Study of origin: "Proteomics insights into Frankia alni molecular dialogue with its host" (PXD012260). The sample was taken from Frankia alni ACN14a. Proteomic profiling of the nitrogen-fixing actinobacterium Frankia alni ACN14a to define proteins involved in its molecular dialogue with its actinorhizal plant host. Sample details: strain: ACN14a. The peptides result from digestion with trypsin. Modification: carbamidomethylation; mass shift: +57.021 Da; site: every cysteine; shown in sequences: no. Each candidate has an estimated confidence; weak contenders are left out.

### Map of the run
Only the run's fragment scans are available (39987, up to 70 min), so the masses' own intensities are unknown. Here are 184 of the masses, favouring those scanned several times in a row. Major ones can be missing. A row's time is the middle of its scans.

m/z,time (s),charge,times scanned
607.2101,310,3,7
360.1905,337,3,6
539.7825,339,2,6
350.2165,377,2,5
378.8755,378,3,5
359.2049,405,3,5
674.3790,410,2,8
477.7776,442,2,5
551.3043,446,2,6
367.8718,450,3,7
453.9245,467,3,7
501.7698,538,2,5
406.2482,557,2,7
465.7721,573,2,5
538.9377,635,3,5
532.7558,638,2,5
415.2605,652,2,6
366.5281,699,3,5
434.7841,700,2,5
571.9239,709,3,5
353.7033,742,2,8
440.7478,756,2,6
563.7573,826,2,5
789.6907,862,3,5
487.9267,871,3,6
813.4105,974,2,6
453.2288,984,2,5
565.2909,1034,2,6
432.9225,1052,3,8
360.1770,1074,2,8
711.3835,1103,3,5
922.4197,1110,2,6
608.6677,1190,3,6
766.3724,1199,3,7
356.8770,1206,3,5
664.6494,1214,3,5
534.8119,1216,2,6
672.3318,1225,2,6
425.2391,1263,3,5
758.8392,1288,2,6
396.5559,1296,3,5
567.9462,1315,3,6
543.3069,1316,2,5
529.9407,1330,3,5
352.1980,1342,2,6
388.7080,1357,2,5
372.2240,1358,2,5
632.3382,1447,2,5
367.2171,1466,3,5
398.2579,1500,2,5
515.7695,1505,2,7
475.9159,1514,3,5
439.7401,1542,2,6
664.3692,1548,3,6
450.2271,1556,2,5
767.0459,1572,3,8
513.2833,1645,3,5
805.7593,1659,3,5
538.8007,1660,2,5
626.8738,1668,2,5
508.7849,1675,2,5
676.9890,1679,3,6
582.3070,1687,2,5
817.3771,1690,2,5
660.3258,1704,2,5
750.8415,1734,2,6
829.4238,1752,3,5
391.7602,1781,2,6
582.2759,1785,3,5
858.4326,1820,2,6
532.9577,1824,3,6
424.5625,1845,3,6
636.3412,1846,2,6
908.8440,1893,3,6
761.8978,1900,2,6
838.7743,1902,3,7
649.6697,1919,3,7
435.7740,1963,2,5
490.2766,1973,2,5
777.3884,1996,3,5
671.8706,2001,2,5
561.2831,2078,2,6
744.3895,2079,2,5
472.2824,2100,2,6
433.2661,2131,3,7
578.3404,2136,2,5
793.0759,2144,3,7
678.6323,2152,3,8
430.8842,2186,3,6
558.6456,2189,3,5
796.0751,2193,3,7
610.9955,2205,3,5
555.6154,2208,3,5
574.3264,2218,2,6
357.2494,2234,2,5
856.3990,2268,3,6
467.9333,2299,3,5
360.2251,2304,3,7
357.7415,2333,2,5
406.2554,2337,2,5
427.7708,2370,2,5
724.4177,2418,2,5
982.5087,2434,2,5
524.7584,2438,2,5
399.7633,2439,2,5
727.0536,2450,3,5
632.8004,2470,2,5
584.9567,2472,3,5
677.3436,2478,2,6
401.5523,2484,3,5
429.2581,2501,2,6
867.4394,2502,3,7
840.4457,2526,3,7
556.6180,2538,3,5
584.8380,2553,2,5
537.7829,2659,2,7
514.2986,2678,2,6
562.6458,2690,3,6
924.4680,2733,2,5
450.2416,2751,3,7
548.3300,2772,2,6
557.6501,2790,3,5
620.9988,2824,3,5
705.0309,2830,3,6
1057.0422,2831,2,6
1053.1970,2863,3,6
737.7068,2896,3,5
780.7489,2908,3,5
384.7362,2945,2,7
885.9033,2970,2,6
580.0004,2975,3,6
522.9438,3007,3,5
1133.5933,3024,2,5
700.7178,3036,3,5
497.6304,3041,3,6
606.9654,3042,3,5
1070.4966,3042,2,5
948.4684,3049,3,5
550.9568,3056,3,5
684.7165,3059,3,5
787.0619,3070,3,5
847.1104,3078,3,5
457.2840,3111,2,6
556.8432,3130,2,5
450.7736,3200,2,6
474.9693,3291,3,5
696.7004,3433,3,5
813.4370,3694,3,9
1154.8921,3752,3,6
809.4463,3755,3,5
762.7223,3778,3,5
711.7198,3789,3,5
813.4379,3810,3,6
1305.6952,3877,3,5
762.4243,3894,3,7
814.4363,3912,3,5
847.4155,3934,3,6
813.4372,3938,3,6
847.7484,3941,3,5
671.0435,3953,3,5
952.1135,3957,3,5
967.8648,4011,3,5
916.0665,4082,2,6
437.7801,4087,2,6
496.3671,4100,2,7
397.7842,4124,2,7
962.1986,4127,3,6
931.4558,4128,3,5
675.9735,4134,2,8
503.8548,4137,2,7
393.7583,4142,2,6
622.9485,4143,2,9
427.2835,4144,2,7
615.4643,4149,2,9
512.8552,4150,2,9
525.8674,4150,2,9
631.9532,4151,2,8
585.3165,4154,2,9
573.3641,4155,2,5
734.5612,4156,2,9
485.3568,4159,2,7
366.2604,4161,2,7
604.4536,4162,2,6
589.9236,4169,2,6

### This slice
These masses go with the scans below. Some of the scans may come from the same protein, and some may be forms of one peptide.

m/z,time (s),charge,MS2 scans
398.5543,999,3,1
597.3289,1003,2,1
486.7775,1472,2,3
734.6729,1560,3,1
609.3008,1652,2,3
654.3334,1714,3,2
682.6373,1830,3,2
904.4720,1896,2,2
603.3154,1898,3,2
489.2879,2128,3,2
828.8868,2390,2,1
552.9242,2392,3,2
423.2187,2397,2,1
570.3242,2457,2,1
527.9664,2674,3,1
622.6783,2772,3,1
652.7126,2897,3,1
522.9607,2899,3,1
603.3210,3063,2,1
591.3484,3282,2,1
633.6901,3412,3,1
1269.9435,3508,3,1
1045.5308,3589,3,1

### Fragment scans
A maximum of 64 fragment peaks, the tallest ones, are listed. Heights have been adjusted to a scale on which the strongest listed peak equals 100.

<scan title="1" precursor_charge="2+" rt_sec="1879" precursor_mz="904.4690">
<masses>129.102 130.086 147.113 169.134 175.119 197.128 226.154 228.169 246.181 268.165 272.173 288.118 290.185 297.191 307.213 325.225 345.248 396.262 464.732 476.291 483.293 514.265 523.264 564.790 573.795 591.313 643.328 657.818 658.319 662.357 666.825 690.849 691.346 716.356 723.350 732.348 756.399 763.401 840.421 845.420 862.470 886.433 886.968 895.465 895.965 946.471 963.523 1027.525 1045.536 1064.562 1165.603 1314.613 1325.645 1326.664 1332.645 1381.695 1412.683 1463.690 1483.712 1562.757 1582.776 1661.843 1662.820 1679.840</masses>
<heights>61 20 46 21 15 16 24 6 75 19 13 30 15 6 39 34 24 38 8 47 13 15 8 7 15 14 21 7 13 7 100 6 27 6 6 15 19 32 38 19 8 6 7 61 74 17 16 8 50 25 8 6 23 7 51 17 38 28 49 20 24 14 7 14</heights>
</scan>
Proposed sequence: KPVASCTTTVTADMVVK
Probability correct: 0.99
Protein: NADH-quinone oxidoreductase (nuoG, Q0RRW2)
Annotation: 147.11 (y1 +K), 246.18 (y2 +V), 345.25 (y3 +V), 476.29 (y4 +M), 591.31 (y5 +D), 662.36 (y6 +A), 763.40 (y7 +T), 862.47 (y8 +V), 963.52 (y9 +T), 1064.56 (y10 +T), 1165.60 (y11 +T), 1325.65 (y12 +C), 1412.68 (y13 +S), 1483.71 (y14 +A), 1582.78 (y15 +V), 1679.84 (y16 +P), 840.42 (y16 2+), 226.15 (b2 +KP), 325.23 (b3 +V), 396.26 (b4 +A), 483.29 (b5 +S), 643.33 (b6 +C), 845.42 (b8 +TT), 946.47 (b9 +T), 1045.54 (b10 +V), 523.26 (b10 2+), 573.80 (b11 2+ +T), 1332.65 (b13 +AD), 666.83 (b13 2+), 1463.69 (b14 +M), 732.35 (b14 2+), 1562.76 (b15 +V), 1661.84 (b16 +V), 129.10 (y1-H2O), 130.09 (y1-NH3), 228.17 (y2-H2O), 1662.82 (y16-NH3), 307.21 (b3-H2O), 464.73 (b9-H2O 2+), 1027.53 (b10-H2O), 514.27 (b10-H2O 2+), 564.79 (b11-H2O 2+), 657.82 (b13-H2O 2+), 658.32 (b13-NH3 2+), 723.35 (b14-H2O 2+), 895.47 (prec-H2O 2+), 895.97 (prec-NH3 2+), 169.13 (internal PV-CO), 197.13 (internal PV), 268.17 (internal PVA), 288.12 (internal TAD)

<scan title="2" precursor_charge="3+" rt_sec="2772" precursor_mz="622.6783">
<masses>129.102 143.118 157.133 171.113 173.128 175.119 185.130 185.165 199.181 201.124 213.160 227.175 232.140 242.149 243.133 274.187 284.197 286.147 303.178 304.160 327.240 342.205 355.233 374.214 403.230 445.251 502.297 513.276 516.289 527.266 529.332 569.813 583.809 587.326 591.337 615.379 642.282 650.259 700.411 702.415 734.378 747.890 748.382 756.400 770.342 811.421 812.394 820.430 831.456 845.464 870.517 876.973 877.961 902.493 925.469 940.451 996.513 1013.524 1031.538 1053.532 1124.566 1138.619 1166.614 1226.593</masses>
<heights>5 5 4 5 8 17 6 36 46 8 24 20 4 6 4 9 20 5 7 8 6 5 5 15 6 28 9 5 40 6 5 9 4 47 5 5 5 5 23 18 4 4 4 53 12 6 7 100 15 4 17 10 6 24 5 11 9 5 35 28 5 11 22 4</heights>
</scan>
Proposed sequence: LLGAPGRDTDGILAAAAAGR
Probability correct: 0.99
Protein: NADH-quinone oxidoreductase (nuoG, Q0RRW2)
Annotation: 175.12 (y1 +R), 232.14 (y2 +G), 303.18 (y3 +A), 374.21 (y4 +A), 445.25 (y5 +A), 516.29 (y6 +A), 587.33 (y7 +A), 700.41 (y8 +L), 870.52 (y10 +GI), 756.40 (y16 2+), 820.43 (y18 2+ +GA), 876.97 (y19 2+ +L), 227.18 (b2 +LL), 284.20 (b3 +G), 355.23 (b4 +A), 996.51 (b10), 1053.53 (b11 +G), 527.27 (b11 2+), 1166.61 (b12 +I), 583.81 (b12 2+), 286.15 (y3-NH3), 747.89 (y16-NH3 2+), 811.42 (y18-H2O 2+), 199.18 (a2), 327.24 (a4), 1138.62 (a12), 143.12 (internal LG-CO), 157.13 (internal LA-CO), 171.11 (internal LG), 185.13 (internal LA), 242.15 (internal LGA), 642.28 (internal PGRDTD)
Further peaks fit a co-eluting peptide: VLEAESLVEVR/2 at m/z 622.35, with 213.16 (b2), 274.19 (y2), 342.21 (b3), 403.23 (y3), 502.30 (y4), 615.38 (y5), 702.42 (y6), 831.46 (y7), 902.49 (y8), 1031.54 (y9)

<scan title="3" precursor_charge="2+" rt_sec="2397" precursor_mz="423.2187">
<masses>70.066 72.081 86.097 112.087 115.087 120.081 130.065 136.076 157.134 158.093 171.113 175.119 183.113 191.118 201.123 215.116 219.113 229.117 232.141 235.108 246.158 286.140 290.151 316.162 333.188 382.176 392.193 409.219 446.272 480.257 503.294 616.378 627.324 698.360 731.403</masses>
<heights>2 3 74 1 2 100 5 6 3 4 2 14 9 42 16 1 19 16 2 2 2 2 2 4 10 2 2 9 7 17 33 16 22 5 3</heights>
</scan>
Proposed sequence: FAFAYAR
Probability correct: 0.99
Protein: NADH-quinone oxidoreductase (nuoG, Q0RRW2)
Annotation: 175.12 (y1 +R), 246.16 (y2 +A), 409.22 (y3 +Y), 480.26 (y4 +A), 627.32 (y5 +F), 698.36 (y6 +A), 219.11 (b2 +FA), 158.09 (y1-NH3), 392.19 (y3-NH3), 191.12 (a2), 235.11 (internal AY), 290.15 (internal AFA), 382.18 (internal FAY), 112.09 (imm R-NH3), 120.08 (imm F), 136.08 (imm Y)
Further peaks fit a co-eluting peptide: LDLGITGR/2 at m/z 422.75, with 229.12 (b2), 232.14 (y2), 333.19 (y3), 446.27 (y4), 503.29 (y5), 616.38 (y6), 731.40 (y7)

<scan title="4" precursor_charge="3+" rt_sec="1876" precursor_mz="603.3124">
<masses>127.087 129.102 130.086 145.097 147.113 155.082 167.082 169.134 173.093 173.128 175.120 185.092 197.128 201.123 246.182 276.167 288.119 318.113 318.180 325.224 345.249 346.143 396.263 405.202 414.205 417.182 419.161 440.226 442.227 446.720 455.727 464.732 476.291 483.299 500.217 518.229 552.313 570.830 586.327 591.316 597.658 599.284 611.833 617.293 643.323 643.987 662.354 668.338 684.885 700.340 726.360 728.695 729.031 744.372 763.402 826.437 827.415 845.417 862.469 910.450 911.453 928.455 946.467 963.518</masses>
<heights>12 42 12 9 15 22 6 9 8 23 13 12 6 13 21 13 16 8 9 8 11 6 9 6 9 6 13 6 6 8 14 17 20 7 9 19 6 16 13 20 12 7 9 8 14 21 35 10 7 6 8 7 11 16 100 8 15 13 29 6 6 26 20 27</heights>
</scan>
The same neutral mass as scan 1, in a different charge state and at about the same time. Recurring here: scan 1's y2, y3, y4, y5, y6, y7, y8 and y9.
Proposed sequence: KPVASCTTTVTADMVVK
Probability correct: 0.99
Protein: NADH-quinone oxidoreductase (nuoG, Q0RRW2)
Annotation: 147.11 (y1 +K), 246.18 (y2 +V), 345.25 (y3 +V), 173.13 (y3 2+), 476.29 (y4 +M), 591.32 (y5 +D), 662.35 (y6 +A), 763.40 (y7 +T), 862.47 (y8 +V), 963.52 (y9 +T), 325.22 (b3 +KPV), 396.26 (b4 +A), 643.32 (b6 +SC), 744.37 (b7 +T), 845.42 (b8 +T), 946.47 (b9 +T), 129.10 (y1-H2O), 130.09 (y1-NH3), 726.36 (b7-H2O), 827.42 (b8-H2O), 414.21 (b8-H2O 2+), 928.46 (b9-H2O), 464.73 (b9-H2O 2+), 145.10 (internal TA-CO), 155.08 (internal TA-H2O), 169.13 (internal PV-CO), 173.09 (internal TA), 197.13 (internal PV), 201.12 (internal TV), 288.12 (internal TAD), 318.11 (internal ADM), 346.14 (internal DMV), 417.18 (internal ADMV), 419.16 (internal TADM)

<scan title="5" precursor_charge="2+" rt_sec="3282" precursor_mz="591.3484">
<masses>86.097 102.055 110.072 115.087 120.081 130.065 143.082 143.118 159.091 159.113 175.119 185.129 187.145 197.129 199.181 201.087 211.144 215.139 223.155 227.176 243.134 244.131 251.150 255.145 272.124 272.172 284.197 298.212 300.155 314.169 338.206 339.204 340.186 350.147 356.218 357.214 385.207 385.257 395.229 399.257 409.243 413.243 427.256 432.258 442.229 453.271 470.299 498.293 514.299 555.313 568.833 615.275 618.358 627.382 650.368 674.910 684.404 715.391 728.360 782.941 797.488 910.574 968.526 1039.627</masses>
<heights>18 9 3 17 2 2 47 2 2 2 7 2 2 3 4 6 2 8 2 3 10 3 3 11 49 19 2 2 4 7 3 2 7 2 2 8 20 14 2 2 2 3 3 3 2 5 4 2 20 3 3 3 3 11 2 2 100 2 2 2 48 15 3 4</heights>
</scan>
Proposed sequence: AAELLGIEIPR
Probability correct: 0.99
Protein: NADH-quinone oxidoreductase (nuoG, Q0RRW2)
Annotation: 175.12 (y1 +R), 272.17 (y2 +P), 385.26 (y3 +I), 514.30 (y4 +E), 627.38 (y5 +I), 684.40 (y6 +G), 797.49 (y7 +L), 910.57 (y8 +L), 143.08 (b2 +AA), 272.12 (b3 +E), 385.21 (b4 +L), 498.29 (b5 +L), 555.31 (b6 +G), 255.15 (y2-NH3), 115.09 (a2), 244.13 (a3), 357.21 (a4), 470.30 (a5), 199.18 (internal LL-CO), 201.09 (internal AE), 211.14 (internal IP), 215.14 (internal EL-CO), 227.18 (internal LL), 243.13 (internal EL), 284.20 (internal LLG), 300.16 (internal GIE), 314.17 (internal AEL), 338.21 (internal ELL-H2O), 340.19 (internal EIP), 356.22 (internal ELL), 413.24 (internal ELLG), 427.26 (internal AELL), 453.27 (internal IEIP), 86.10 (imm L/I), 102.06 (imm E)

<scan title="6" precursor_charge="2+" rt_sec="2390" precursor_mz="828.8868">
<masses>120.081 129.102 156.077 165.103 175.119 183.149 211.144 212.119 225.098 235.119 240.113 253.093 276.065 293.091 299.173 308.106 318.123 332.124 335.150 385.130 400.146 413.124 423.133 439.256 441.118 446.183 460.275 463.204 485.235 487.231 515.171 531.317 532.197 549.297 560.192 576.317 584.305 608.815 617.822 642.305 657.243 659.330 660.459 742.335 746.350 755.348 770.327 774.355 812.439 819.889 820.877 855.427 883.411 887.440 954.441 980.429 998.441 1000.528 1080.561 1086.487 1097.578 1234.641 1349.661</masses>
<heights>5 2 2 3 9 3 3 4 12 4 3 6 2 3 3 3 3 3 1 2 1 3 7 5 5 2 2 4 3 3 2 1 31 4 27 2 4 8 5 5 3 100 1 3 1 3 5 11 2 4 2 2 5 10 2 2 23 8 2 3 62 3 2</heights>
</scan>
Proposed sequence: FCDHPLLDPVGACR
Probability correct: 0.99
Protein: NADH-quinone oxidoreductase (nuoG, Q0RRW2)
Annotation: 175.12 (y1 +R), 335.15 (y2 +C), 463.20 (y4 +GA), 659.33 (y6 +PV), 774.36 (y7 +D), 887.44 (y8 +L), 1000.53 (y9 +L), 1097.58 (y10 +P), 549.30 (y10 2+), 1234.64 (y11 +H), 617.82 (y11 2+), 1349.66 (y12 +D), 755.35 (y13 2+ +C), 308.11 (b2 +FC), 423.13 (b3 +D), 560.19 (b4 +H), 657.24 (b5 +P), 770.33 (b6 +L), 883.41 (b7 +L), 998.44 (b8 +D), 318.12 (y2-NH3), 446.18 (y4-NH3), 642.31 (y6-NH3), 1080.56 (y10-NH3), 608.82 (y11-H2O 2+), 746.35 (y13-H2O 2+), 980.43 (b8-H2O), 532.20 (a4), 742.34 (a6), 819.89 (prec-H2O 2+), 183.15 (internal PL-CO), 211.14 (internal PL), 225.10 (internal DH-CO), 235.12 (internal HP), 253.09 (internal DH), 276.07 (internal CD), 413.12 (internal CDH), 439.26 (internal PLLD), 120.08 (imm F)

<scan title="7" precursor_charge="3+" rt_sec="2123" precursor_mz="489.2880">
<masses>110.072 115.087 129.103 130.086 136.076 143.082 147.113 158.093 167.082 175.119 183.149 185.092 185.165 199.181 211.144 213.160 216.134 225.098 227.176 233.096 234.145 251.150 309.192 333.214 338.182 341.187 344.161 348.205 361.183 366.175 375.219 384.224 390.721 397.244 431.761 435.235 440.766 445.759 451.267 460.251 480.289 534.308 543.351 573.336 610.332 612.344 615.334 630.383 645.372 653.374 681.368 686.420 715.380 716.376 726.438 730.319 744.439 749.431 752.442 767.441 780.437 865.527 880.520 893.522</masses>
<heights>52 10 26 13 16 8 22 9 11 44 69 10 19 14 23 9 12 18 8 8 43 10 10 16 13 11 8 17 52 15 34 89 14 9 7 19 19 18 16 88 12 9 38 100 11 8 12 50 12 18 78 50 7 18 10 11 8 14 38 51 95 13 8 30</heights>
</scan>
Proposed sequence: AVREPGAVILVGER
Probability correct: 0.99
Protein: NADH-quinone oxidoreductase (nuoG, Q0RRW2)
Annotation: 175.12 (y1 +R), 361.18 (y3 +GE), 460.25 (y4 +V), 573.34 (y5 +L), 686.42 (y6 +I), 610.33 (b6), 681.37 (b7 +A), 341.19 (b7 2+), 780.44 (b8 +V), 390.72 (b8 2+), 893.52 (b9 +I), 158.09 (y1-NH3), 653.37 (a7), 752.44 (a8), 865.53 (a9)

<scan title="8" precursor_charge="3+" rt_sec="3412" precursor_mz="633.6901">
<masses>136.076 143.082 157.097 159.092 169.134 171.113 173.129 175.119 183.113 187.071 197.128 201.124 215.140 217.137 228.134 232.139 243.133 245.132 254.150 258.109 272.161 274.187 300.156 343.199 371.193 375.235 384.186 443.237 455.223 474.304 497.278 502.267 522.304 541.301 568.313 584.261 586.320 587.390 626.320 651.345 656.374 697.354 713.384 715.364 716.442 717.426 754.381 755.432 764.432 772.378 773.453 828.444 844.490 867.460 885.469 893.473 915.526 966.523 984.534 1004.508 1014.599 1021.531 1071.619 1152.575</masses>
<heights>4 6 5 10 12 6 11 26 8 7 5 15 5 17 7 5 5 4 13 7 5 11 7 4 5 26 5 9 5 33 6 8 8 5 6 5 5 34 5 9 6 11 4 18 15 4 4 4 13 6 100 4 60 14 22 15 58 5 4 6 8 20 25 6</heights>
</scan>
Proposed sequence: LSAATAAEIGVAAGELVTVR
Probability correct: 0.99
Protein: NADH-quinone oxidoreductase (nuoG, Q0RRW2)
Annotation: 175.12 (y1 +R), 274.19 (y2 +V), 375.24 (y3 +T), 474.30 (y4 +V), 587.39 (y5 +L), 773.45 (y7 +GE), 844.49 (y8 +A), 915.53 (y9 +A), 1014.60 (y10 +V), 1071.62 (y11 +G), 201.12 (b2 +LS), 272.16 (b3 +A), 343.20 (b4 +A), 586.32 (b7 +TAA), 715.36 (b8 +E), 828.44 (b9 +I), 885.47 (b10 +G), 984.53 (b11 +V), 183.11 (b2-H2O), 254.15 (b3-H2O), 568.31 (b7-H2O), 697.35 (b8-H2O), 867.46 (b10-H2O), 966.52 (b11-H2O), 173.13 (a2), 143.08 (internal AA), 157.10 (internal GV), 171.11 (internal IG), 187.07 (internal GE), 215.14 (internal EI-CO), 228.13 (internal GVA), 243.13 (internal EI), 258.11 (internal AGE), 300.16 (internal EIG), 371.19 (internal AEIG)
Further peaks fit a co-eluting peptide: IMQELESLFR/2 at m/z 633.33, with 245.13 (b2), 522.30 (y4), 651.35 (y5), 764.43 (y6), 893.47 (y7), 1021.53 (y8), 1152.58 (y9)

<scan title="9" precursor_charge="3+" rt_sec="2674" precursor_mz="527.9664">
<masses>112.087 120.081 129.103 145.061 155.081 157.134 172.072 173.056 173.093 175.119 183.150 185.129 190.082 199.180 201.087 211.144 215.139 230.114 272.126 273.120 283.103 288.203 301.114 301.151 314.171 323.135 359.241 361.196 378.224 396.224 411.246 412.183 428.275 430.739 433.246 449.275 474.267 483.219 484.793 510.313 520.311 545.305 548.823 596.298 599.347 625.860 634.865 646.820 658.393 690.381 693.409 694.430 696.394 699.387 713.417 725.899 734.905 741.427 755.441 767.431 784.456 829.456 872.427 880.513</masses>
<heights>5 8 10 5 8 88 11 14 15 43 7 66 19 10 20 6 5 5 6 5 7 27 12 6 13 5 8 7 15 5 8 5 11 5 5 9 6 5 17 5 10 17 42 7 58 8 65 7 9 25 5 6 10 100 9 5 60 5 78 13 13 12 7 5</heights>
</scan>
Proposed sequence: LAEATGAALAWVPRR
Probability correct: 0.99
Protein: NADH-quinone oxidoreductase (nuoG, Q0RRW2)
Annotation: 175.12 (y1 +R), 428.28 (y3 +PR), 713.42 (y5 +WV), 784.46 (y6 +A), 449.28 (y7 2+ +L), 484.79 (y8 2+ +A), 520.31 (y9 2+ +A), 548.82 (y10 2+ +G), 599.35 (y11 2+ +T), 634.87 (y12 2+ +A), 699.39 (y13 2+ +E), 734.91 (y14 2+ +A), 185.13 (b2 +LA), 314.17 (b3 +E), 411.25 (y3-NH3), 510.31 (y4-NH3), 696.39 (y5-NH3), 767.43 (y6-NH3), 880.51 (y7-NH3), 625.86 (y12-H2O 2+), 690.38 (y13-H2O 2+), 725.90 (y14-H2O 2+), 157.13 (a2), 155.08 (internal AT-H2O), 173.09 (internal AT), 201.09 (internal AE), 230.11 (internal ATG), 272.13 (internal AEA), 301.15 (internal ATGA), 112.09 (imm R-NH3)

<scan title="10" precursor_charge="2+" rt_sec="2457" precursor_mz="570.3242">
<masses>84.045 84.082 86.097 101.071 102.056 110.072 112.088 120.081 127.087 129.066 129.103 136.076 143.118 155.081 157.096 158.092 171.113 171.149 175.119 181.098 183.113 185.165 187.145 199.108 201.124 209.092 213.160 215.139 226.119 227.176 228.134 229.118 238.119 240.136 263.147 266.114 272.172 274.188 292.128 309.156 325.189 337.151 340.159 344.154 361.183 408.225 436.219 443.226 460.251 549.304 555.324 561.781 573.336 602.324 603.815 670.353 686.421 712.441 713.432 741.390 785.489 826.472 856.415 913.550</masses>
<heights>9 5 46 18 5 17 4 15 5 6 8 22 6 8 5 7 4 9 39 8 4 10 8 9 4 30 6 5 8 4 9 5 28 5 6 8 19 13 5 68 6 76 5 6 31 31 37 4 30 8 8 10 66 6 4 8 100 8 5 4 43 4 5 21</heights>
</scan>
Compared with scan 7, the neutral mass is about 326.21 Da lighter. The peaks in common include scan 7's y1, y3, y4, y5 and y6.
Proposed sequence: EPGAVILVGER
Probability correct: 0.99
Protein: NADH-quinone oxidoreductase (nuoG, Q0RRW2)
Annotation: 175.12 (y1 +R), 361.18 (y3 +GE), 460.25 (y4 +V), 573.34 (y5 +L), 686.42 (y6 +I), 785.49 (y7 +V), 913.55 (y9 +GA), 158.09 (y1-NH3), 344.15 (y3-NH3), 443.23 (y4-NH3), 555.32 (y5-H2O), 209.09 (b2-H2O), 266.11 (b3-H2O), 337.15 (b4-H2O), 436.22 (b5-H2O), 549.30 (b6-H2O), 102.06 (a1), 199.11 (a2), 101.07 (internal GA-CO), 127.09 (internal PG-CO), 129.07 (internal GA), 129.10 (internal VG-CO), 143.12 (internal AV-CO), 155.08 (internal PG), 157.10 (internal VG), 171.11 (internal AV), 185.17 (internal VI-CO), 213.16 (internal VI), 226.12 (internal PGA), 227.18 (internal IL), 228.13 (internal GAV), 325.19 (internal PGAV), 84.05 (imm E-H2O), 86.10 (imm L/I), 112.09 (imm R-NH3)

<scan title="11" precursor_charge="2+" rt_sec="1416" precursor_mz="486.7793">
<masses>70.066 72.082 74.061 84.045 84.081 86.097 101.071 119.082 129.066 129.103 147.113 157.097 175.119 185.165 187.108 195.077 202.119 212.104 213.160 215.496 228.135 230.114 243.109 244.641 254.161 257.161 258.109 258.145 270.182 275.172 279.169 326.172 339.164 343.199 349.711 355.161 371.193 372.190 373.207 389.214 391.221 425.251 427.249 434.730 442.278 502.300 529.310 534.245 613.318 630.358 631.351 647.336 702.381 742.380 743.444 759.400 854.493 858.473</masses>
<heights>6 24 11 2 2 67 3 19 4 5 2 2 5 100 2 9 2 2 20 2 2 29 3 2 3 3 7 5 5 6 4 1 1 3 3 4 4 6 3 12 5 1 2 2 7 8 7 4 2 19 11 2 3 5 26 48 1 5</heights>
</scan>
Proposed sequence: TQLTSPVAR
Probability correct: 0.85
Protein: NADH-quinone oxidoreductase (nuoG, Q0RRW2)
Annotation: 175.12 (y1 +R), 442.28 (y4 +PVA), 529.31 (y5 +S), 630.36 (y6 +T), 743.44 (y7 +L), 230.11 (b2 +TQ), 343.20 (b3 +L), 425.25 (y4-NH3), 427.25 (y8-H2O 2+), 212.10 (b2-H2O), 326.17 (b3-NH3), 74.06 (a1), 202.12 (a2), 70.07 (imm P), 72.08 (imm V), 84.05 (imm Q-NH3), 86.10 (imm L/I), 101.07 (imm Q)

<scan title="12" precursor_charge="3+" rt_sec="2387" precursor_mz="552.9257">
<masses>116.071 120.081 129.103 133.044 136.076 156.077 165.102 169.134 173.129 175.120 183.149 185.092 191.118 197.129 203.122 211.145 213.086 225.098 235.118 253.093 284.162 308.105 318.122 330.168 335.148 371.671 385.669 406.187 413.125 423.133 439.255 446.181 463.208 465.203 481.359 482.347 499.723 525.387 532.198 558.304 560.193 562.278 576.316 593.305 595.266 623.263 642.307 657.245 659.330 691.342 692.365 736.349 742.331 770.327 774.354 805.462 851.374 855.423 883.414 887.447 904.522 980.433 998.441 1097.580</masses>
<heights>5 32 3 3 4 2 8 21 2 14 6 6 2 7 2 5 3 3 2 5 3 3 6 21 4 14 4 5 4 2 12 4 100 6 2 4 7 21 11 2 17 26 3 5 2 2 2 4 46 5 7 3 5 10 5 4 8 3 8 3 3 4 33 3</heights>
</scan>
Same neutral mass as scan 6, at another charge and at about the same time. Shared peaks include that scan's b8, y1, y2, y4, y6, y7, y8 and y10.
Proposed sequence: FCDHPLLDPVGACR
Probability correct: 0.99
Protein: NADH-quinone oxidoreductase (nuoG, Q0RRW2)
Annotation: 175.12 (y1 +R), 335.15 (y2 +C), 406.19 (y3 +A), 463.21 (y4 +G), 562.28 (y5 +V), 659.33 (y6 +P), 330.17 (y6 2+), 774.35 (y7 +D), 887.45 (y8 +L), 1097.58 (y10 +PL), 308.11 (b2 +FC), 423.13 (b3 +D), 560.19 (b4 +H), 657.25 (b5 +P), 770.33 (b6 +L), 385.67 (b6 2+), 883.41 (b7 +L), 998.44 (b8 +D), 499.72 (b8 2+), 318.12 (y2-NH3), 446.18 (y4-NH3), 642.31 (y6-NH3), 980.43 (b8-H2O), 532.20 (a4), 742.33 (a6), 855.42 (a7), 169.13 (internal PV-CO), 183.15 (internal PL-CO), 185.09 (internal DP-CO), 197.13 (internal PV), 211.15 (internal PL), 213.09 (internal DP), 225.10 (internal DH-CO), 235.12 (internal HP), 253.09 (internal DH), 413.13 (internal CDH), 439.26 (internal PLLD), 120.08 (imm F), 133.04 (imm C(cam))

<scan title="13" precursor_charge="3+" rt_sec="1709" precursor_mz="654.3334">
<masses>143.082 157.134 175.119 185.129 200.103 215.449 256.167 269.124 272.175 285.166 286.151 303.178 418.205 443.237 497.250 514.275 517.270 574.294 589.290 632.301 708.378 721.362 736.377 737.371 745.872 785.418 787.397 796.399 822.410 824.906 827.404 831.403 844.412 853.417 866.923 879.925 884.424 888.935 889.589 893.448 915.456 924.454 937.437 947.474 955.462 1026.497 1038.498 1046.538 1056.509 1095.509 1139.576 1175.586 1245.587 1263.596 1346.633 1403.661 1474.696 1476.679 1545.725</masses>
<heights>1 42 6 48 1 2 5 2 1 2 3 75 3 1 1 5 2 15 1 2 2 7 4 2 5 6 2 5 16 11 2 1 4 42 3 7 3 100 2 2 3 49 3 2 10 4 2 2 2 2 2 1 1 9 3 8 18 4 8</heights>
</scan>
Proposed sequence: IAAGGTARPAGTDTFGVDQR
Probability correct: 0.99
Protein: NADH-quinone oxidoreductase (nuoG, Q0RRW2)
Annotation: 175.12 (y1 +R), 303.18 (y2 +Q), 418.21 (y3 +D), 517.27 (y4 +V), 574.29 (y5 +G), 721.36 (y6 +F), 822.41 (y7 +T), 937.44 (y8 +D), 1095.51 (y10 +GT), 1263.60 (y12 +PA), 632.30 (y12 2+), 745.87 (y14 2+ +AR), 796.40 (y15 2+ +T), 824.91 (y16 2+ +G), 853.42 (y17 2+ +G), 888.94 (y18 2+ +A), 924.45 (y19 2+ +A), 185.13 (b2 +IA), 256.17 (b3 +A), 1139.58 (b13), 285.17 (y2-H2O), 286.15 (y2-NH3), 1245.59 (y12-H2O), 787.40 (y15-H2O 2+), 844.41 (y17-H2O 2+), 879.93 (y18-H2O 2+), 915.46 (y19-H2O 2+), 157.13 (a2), 143.08 (internal AA), 200.10 (internal AAG)
Further peaks fit a co-eluting peptide: RPEGPQAPGGVQPVAVDER/3 at m/z 653.67, with 736.38 (b7), 785.42 (y7), 947.47 (b10), 1046.54 (b11)

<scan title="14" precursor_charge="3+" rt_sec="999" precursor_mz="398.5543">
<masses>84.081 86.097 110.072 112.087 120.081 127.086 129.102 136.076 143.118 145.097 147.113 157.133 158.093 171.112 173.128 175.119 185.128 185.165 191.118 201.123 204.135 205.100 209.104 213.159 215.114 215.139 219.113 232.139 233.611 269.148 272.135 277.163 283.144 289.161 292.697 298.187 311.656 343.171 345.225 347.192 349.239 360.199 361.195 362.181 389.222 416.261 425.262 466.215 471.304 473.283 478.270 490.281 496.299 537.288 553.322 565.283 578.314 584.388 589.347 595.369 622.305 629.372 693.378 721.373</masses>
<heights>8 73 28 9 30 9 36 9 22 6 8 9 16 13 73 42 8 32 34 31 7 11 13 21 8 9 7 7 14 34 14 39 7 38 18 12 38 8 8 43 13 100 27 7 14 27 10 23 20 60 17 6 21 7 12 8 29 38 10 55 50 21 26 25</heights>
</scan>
Proposed sequence: DRHGVGVLAGGR
Probability correct: 0.99
Protein: NADH-quinone oxidoreductase (nuoG, Q0RRW2)
Annotation: 175.12 (y1 +R), 232.14 (y2 +G), 289.16 (y3 +G), 360.20 (y4 +A), 473.28 (y5 +L), 629.37 (y7 +GV), 272.14 (b2 +DR), 205.10 (b3 2+ +H), 466.22 (b4 +G), 233.61 (b4 2+), 565.28 (b5 +V), 283.14 (b5 2+), 622.31 (b6 +G), 311.66 (b6 2+), 721.37 (b7 +V), 158.09 (y1-NH3), 215.11 (y2-NH3), 343.17 (y4-NH3), 537.29 (a5), 693.38 (a7), 157.13 (internal LA-CO), 185.13 (internal LA), 185.17 (internal VL-CO), 213.16 (internal VL), 86.10 (imm L/I), 110.07 (imm H), 112.09 (imm R-NH3)

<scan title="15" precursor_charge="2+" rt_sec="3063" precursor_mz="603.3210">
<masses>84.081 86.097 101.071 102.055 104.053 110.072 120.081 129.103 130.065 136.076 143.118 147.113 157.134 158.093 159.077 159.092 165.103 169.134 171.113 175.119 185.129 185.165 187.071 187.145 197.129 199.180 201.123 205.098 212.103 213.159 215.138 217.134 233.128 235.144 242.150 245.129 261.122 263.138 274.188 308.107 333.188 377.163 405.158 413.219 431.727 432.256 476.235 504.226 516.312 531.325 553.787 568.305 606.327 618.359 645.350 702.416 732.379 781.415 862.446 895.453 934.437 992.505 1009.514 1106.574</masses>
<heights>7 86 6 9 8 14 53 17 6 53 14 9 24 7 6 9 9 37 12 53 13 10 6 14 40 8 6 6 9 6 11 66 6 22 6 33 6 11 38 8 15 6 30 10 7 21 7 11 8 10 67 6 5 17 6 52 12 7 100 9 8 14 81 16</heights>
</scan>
Proposed sequence: VPFCVSLEVR
Probability correct: 0.99
Protein: NADH-quinone oxidoreductase (nuoG, Q0RRW2)
Annotation: 175.12 (y1 +R), 274.19 (y2 +V), 516.31 (y4 +LE), 702.42 (y6 +VS), 862.45 (y7 +C), 431.73 (y7 2+), 1009.51 (y8 +F), 1106.57 (y9 +P), 553.79 (y9 2+), 197.13 (b2 +VP), 504.23 (b4 +FC), 158.09 (y1-NH3), 169.13 (a2), 476.24 (a4), 201.12 (internal SL), 217.13 (internal PF-CO), 245.13 (internal PF), 308.11 (internal FC), 405.16 (internal PFC), 86.10 (imm L/I), 102.06 (imm E), 120.08 (imm F)

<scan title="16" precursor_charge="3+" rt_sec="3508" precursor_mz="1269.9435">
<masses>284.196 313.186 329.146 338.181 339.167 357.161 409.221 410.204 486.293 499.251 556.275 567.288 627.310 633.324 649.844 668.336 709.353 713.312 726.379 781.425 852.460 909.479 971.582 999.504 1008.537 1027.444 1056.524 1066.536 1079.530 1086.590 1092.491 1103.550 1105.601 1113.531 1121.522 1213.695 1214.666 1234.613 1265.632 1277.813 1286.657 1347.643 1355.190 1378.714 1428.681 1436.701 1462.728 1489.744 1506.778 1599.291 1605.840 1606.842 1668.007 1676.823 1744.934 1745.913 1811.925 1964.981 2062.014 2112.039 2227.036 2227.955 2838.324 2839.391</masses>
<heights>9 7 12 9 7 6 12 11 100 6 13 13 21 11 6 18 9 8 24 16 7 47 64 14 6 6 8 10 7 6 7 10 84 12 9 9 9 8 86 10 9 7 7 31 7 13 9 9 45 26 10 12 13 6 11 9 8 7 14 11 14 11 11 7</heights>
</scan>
Proposed sequence: GAAEQVAVSDGQPFSSYFSGNTVQICPVGALTSAAYR as its M+2 isotope
Probability correct: 0.95
Protein: NADH-quinone oxidoreductase (nuoG, Q0RRW2)
Annotation: 338.18 (y2 +YR), 409.22 (y3 +A), 567.29 (y5 +SA), 668.34 (y6 +T), 781.43 (y7 +L), 852.46 (y8 +A), 909.48 (y9 +G), 1008.54 (y10 +V), 1105.60 (y11 +P), 1265.63 (y12 +C), 633.32 (y12 2+), 1378.71 (y13 +I), 1506.78 (y14 +Q), 1605.84 (y15 +V), 1964.98 (y19), 2112.04 (y20 +F), 1056.52 (y20 2+), 329.15 (b4), 556.28 (b6 +QV), 627.31 (b7 +A), 726.38 (b8 +V), 1113.53 (b12), 1489.74 (y14-NH3), 709.35 (b8-NH3), 357.16 (internal CPV), 1606.84 (y15 isotope)

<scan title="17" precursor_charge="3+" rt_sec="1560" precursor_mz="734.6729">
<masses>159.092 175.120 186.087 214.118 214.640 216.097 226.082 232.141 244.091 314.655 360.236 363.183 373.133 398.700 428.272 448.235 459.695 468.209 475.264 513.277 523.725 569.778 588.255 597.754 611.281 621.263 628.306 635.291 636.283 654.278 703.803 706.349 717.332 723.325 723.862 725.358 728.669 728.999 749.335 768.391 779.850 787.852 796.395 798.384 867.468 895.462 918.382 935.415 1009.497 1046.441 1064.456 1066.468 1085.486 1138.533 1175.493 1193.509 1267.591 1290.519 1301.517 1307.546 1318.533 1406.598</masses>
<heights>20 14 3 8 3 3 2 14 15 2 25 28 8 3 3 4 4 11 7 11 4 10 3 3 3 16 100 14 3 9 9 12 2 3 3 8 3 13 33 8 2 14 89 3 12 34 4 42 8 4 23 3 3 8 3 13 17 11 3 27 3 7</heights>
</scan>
Proposed sequence: RLAGDDPAVNEEWNCDKGR
Probability correct: 0.99
Protein: NADH-quinone oxidoreductase (nuoG, Q0RRW2)
Annotation: 175.12 (y1 +R), 232.14 (y2 +G), 360.24 (y3 +K), 475.26 (y4 +D), 635.29 (y5 +C), 749.34 (y6 +N), 935.42 (y7 +W), 468.21 (y7 2+), 1064.46 (y8 +E), 1193.51 (y9 +E), 1307.55 (y10 +N), 654.28 (y10 2+), 1406.60 (y11 +V), 703.80 (y11 2+), 787.85 (y13 2+ +PA), 621.26 (y16 3+ +GDD), 513.28 (b5), 628.31 (b6 +D), 314.66 (b6 2+), 725.36 (b7 +P), 363.18 (b7 2+), 796.40 (b8 +A), 398.70 (b8 2+), 895.46 (b9 +V), 448.24 (b9 2+), 1009.50 (b10 +N), 1138.53 (b11 +E), 569.78 (b11 2+), 1267.59 (b12 +E), 918.38 (y7-NH3), 459.70 (y7-NH3 2+), 1046.44 (y8-H2O), 523.73 (y8-H2O 2+), 1175.49 (y9-H2O), 588.26 (y9-H2O 2+), 1290.52 (y10-NH3), 611.28 (b6-NH3), 867.47 (a9), 728.67 (prec-H2O 3+), 729.00 (prec-NH3 3+), 214.12 (internal VN), 216.10 (internal NE-CO), 226.08 (internal NE-H2O), 244.09 (internal NE), 373.13 (internal NEE), 159.09 (imm W)

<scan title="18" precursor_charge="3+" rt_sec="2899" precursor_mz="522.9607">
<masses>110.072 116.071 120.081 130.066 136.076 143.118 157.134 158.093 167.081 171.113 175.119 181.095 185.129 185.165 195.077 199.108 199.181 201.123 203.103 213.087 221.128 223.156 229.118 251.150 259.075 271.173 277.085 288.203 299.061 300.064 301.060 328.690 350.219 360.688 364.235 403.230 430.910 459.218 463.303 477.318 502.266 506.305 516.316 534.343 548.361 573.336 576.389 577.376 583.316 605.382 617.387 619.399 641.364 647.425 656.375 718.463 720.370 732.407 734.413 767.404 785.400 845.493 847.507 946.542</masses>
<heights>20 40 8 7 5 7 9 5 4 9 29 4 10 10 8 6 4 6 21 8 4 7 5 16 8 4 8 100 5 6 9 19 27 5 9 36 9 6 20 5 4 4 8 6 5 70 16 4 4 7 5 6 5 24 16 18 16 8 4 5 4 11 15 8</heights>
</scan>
Proposed sequence: VLHLLAAEM[Oxidation]GIDLR
Probability correct: 0.99
Protein: NADH-quinone oxidoreductase (nuoG, Q0RRW2)
Annotation: 175.12 (y1 +R), 288.20 (y2 +L), 403.23 (y3 +D), 516.32 (y4 +I), 573.34 (y5 +G), 720.37 (y6 +M[Oxidation]), 360.69 (y6 2+), 350.22 (b3 +VLH), 463.30 (b4 +L), 576.39 (b5 +L), 647.43 (b6 +A), 718.46 (b7 +A), 847.51 (b8 +E), 158.09 (y1-NH3), 656.38 (y6-CH4SO), 328.69 (y6-CH4SO 2+), 185.17 (a2), 143.12 (internal GI-CO), 157.13 (internal LA-CO), 171.11 (internal GI), 185.13 (internal LA), 201.12 (internal ID-CO), 223.16 (internal LH-CO), 229.12 (internal ID), 251.15 (internal LH), 259.08 (internal EM[Oxidation]-H2O), 277.09 (internal EM[Oxidation]), 364.24 (internal LHL), 477.32 (internal LHLL), 110.07 (imm H)

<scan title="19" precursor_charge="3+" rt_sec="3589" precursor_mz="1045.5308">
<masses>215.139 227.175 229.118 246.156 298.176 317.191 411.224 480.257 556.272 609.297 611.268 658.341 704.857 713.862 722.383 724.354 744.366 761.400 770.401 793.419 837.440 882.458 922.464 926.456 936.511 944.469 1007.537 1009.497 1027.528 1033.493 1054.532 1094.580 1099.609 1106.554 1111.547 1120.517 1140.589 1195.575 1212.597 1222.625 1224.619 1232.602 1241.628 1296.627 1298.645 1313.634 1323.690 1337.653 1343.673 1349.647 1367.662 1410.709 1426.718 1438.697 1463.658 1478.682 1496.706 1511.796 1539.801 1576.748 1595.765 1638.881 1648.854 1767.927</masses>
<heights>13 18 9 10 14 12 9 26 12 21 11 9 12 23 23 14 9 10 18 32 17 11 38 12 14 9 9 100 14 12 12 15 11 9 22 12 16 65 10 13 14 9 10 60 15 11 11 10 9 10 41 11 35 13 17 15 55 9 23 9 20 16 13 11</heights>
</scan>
Proposed sequence: LTTPLIRDDDTGQLVEATWSEALEYAAR
Probability correct: 0.99
Protein: NADH-quinone oxidoreductase (nuoG, Q0RRW2)
Annotation: 246.16 (y2 +AR), 317.19 (y3 +A), 480.26 (y4 +Y), 609.30 (y5 +E), 722.38 (y6 +L), 793.42 (y7 +A), 922.46 (y8 +E), 1009.50 (y9 +S), 1195.58 (y10 +W), 1296.63 (y11 +T), 1367.66 (y12 +A), 1496.71 (y13 +E), 1595.77 (y14 +V), 215.14 (b2 +LT), 1140.59 (b10), 1241.63 (b11 +T), 1426.72 (b13 +GQ), 713.86 (b13 2+), 1539.80 (b14 +L), 770.40 (b14 2+), 1638.88 (b15 +V), 1767.93 (b16 +E), 1349.65 (y12-H2O), 1478.68 (y13-H2O), 298.18 (b3-H2O), 1224.62 (b11-NH3), 704.86 (b13-H2O 2+), 761.40 (b14-H2O 2+), 1054.53 (b19-H2O 2+), 227.18 (internal LI), 229.12 (internal VE)

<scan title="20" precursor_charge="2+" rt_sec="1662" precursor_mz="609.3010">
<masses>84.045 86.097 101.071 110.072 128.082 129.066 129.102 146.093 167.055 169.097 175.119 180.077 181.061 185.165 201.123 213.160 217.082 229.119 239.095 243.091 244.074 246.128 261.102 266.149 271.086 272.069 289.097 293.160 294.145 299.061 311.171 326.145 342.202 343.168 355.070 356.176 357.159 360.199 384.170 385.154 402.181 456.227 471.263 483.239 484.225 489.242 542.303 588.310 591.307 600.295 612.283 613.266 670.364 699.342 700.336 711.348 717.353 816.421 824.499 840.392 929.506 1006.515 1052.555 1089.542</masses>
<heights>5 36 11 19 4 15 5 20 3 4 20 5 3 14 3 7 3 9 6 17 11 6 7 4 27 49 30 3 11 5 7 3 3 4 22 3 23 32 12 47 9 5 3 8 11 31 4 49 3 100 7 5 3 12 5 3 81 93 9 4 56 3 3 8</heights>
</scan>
Proposed sequence: QCIVEVEGQR
Probability correct: 0.99
Protein: NADH-quinone oxidoreductase (nuoG, Q0RRW2)
Annotation: 175.12 (y1 +R), 360.20 (y3 +GQ), 489.24 (y4 +E), 588.31 (y5 +V), 717.35 (y6 +E), 816.42 (y7 +V), 929.51 (y8 +I), 1089.54 (y9 +C), 289.10 (b2 +QC), 402.18 (b3 +I), 699.34 (y6-H2O), 271.09 (b2-H2O), 272.07 (b2-NH3), 384.17 (b3-H2O), 385.15 (b3-NH3), 483.24 (b4-H2O), 484.23 (b4-NH3), 612.28 (b5-H2O), 613.27 (b5-NH3), 711.35 (b6-H2O), 840.39 (b7-H2O), 101.07 (a1), 261.10 (a2), 600.30 (prec-H2O 2+), 185.17 (internal IV-CO), 201.12 (internal VE-CO), 213.16 (internal IV), 229.12 (internal VE), 342.20 (internal IVE), 84.05 (imm E-H2O), 86.10 (imm L/I)

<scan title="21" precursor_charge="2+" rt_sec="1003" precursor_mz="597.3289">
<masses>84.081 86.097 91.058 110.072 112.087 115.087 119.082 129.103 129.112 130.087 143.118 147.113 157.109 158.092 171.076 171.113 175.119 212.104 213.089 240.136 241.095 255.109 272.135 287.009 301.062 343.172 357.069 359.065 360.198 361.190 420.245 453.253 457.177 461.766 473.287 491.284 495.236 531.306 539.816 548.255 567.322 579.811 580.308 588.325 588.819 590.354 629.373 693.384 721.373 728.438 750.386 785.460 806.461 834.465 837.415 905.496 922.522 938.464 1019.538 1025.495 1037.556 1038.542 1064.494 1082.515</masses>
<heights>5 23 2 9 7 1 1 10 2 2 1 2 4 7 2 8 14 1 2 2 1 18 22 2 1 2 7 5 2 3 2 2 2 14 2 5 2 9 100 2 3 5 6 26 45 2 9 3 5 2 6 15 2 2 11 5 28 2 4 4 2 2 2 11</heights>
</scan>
The same neutral mass as scan 14, at another charge and at about the same time. Shared peaks include that scan's b2, b7, y1, y4, y5 and y7.
Proposed sequence: DRHGVGVLAGGR
Probability correct: 0.99
Protein: NADH-quinone oxidoreductase (nuoG, Q0RRW2)
Annotation: 175.12 (y1 +R), 360.20 (y4 +AGG), 473.29 (y5 +L), 629.37 (y7 +GV), 728.44 (y8 +V), 785.46 (y9 +G), 922.52 (y10 +H), 461.77 (y10 2+), 539.82 (y11 2+ +R), 272.14 (b2 +DR), 721.37 (b7), 361.19 (b7 2+), 834.47 (b8 +L), 905.50 (b9 +A), 453.25 (b9 2+), 1019.54 (b11 +GG), 157.11 (y1-H2O), 158.09 (y1-NH3), 343.17 (y4-NH3), 531.31 (y11-NH3 2+), 255.11 (b2-NH3), 548.26 (b5-NH3), 693.38 (a7), 806.46 (a8), 588.33 (prec-H2O 2+), 588.82 (prec-NH3 2+), 86.10 (imm L/I), 110.07 (imm H), 112.09 (imm R-NH3), 129.11 (imm R)

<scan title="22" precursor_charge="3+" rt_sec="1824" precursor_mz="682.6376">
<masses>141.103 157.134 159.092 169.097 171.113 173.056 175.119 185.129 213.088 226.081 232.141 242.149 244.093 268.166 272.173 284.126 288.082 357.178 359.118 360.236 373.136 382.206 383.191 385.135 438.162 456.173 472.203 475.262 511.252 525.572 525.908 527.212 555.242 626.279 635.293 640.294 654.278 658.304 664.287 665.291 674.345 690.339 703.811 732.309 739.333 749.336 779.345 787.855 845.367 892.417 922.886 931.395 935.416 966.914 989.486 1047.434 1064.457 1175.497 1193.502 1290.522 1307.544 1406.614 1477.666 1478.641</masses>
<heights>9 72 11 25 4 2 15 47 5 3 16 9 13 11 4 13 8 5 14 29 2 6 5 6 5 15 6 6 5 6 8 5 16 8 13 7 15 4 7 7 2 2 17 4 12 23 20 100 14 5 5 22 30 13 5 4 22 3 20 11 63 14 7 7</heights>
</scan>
Compared with scan 17, this peptide measures about 156.11 Da lighter. The peaks in common include that scan's y7, y8, y9, y10, y10 2+, y11, y11 2+ and y13 2+. Shifted by that mass: scan 17's b5 to 357.18 (b4 here), b6 to 472.20 (b5 here), b8 to 640.29 (b7 here).
Proposed sequence: LAGDDPAVNEEWNCDKGR
Probability correct: 0.99
Protein: NADH-quinone oxidoreductase (nuoG, Q0RRW2)
Annotation: 175.12 (y1 +R), 232.14 (y2 +G), 360.24 (y3 +K), 475.26 (y4 +D), 635.29 (y5 +C), 749.34 (y6 +N), 935.42 (y7 +W), 1064.46 (y8 +E), 1193.50 (y9 +E), 1307.54 (y10 +N), 654.28 (y10 2+), 1406.61 (y11 +V), 703.81 (y11 2+), 739.33 (y12 2+ +A), 787.86 (y13 2+ +P), 845.37 (y14 2+ +D), 931.40 (y16 2+ +GD), 966.91 (y17 2+ +A), 185.13 (b2 +LA), 242.15 (b3 +G), 357.18 (b4 +D), 472.20 (b5 +D), 640.29 (b7 +PA), 732.31 (y6-NH3), 1047.43 (y8-NH3), 1175.50 (y9-H2O), 1290.52 (y10-NH3), 779.35 (y13-NH3 2+), 922.89 (y16-NH3 2+), 157.13 (a2), 141.10 (internal PA-CO), 169.10 (internal PA), 171.11 (internal AV), 173.06 (internal GD), 213.09 (internal DP), 226.08 (internal NE-H2O), 244.09 (internal NE), 268.17 (internal PAV), 284.13 (internal DPA), 288.08 (internal GDD), 359.12 (internal AGDD), 373.14 (internal NEE), 382.21 (internal PAVN), 383.19 (internal DPAV), 385.14 (internal GDDP), 511.25 (internal PAVNE), 159.09 (imm W)

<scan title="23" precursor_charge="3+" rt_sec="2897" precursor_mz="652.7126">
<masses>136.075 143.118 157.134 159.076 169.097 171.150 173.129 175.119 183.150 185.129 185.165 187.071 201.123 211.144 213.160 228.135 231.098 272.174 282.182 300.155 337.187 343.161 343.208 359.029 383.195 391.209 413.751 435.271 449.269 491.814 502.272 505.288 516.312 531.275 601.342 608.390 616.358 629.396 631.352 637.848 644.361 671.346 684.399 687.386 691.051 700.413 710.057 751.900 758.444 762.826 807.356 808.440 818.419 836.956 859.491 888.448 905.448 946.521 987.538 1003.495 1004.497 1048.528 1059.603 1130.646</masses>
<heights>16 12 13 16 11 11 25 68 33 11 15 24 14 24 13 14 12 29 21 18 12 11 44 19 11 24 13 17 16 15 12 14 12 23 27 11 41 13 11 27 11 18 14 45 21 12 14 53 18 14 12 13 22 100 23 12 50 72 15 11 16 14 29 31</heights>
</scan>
Proposed sequence: RAYPKPLAISTEILLDR
Probability correct: 0.99
Protein: NADH-quinone oxidoreductase (nuoG, Q0RRW2)
Annotation: 175.12 (y1 +R), 516.31 (y4 +LLD), 629.40 (y5 +I), 758.44 (y6 +E), 859.49 (y7 +T), 946.52 (y8 +S), 1059.60 (y9 +I), 1130.65 (y10 +A), 391.21 (b3 +RAY), 616.36 (b5 +PK), 413.75 (b7 2+ +PL), 449.27 (b8 2+ +A), 282.18 (internal PLA), 136.08 (imm Y)

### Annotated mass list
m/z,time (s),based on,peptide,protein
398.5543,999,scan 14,DRHGVGVLAGGR,nuoG
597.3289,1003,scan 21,DRHGVGVLAGGR,nuoG
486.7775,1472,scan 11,TQLTSPVAR,nuoG
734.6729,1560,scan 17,RLAGDDPAVNEEWNCDKGR,nuoG
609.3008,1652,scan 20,QCIVEVEGQR,nuoG
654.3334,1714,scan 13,IAAGGTARPAGTDTFGVDQR,nuoG
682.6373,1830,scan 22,LAGDDPAVNEEWNCDKGR,nuoG
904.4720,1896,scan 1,KPVASCTTTVTADMVVK,nuoG
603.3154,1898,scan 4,KPVASCTTTVTADMVVK,nuoG
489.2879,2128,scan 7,AVREPGAVILVGER,nuoG
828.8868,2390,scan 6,FCDHPLLDPVGACR,nuoG
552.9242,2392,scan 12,FCDHPLLDPVGACR,nuoG
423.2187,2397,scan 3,FAFAYAR,nuoG
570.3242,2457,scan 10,EPGAVILVGER,nuoG
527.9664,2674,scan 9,LAEATGAALAWVPRR,nuoG
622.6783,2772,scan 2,LLGAPGRDTDGILAAAAAGR,nuoG
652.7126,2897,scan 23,RAYPKPLAISTEILLDR,nuoG
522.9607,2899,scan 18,VLHLLAAEM[Oxidation]GIDLR,nuoG
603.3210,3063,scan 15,VPFCVSLEVR,nuoG
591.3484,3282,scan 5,AAELLGIEIPR,nuoG
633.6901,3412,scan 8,LSAATAAEIGVAAGELVTVR,nuoG
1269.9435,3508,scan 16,GAAEQVAVSDGQPFSSYFSGNTVQICPVGALTSAAYR as its M+2 isotope,nuoG
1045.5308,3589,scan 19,LTTPLIRDDDTGQLVEATWSEALEYAAR,nuoG

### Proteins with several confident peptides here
- Scans 1, 2, 3, 4, 5, 6, 7, 8, 9, 10, 11, 12, 13, 14, 15, 16, 17, 18, 19, 20, 21, 22 and 23: 20 peptides of NADH-quinone oxidoreductase (nuoG, Q0RRW2). These scans cover residues 37-97, 145-161, 189-225, 261-286, 291-318, 325-336, 476-489, 503-517, 556-575, 602-611, 659-672, 746-765 and 810-829 of its 906 residues.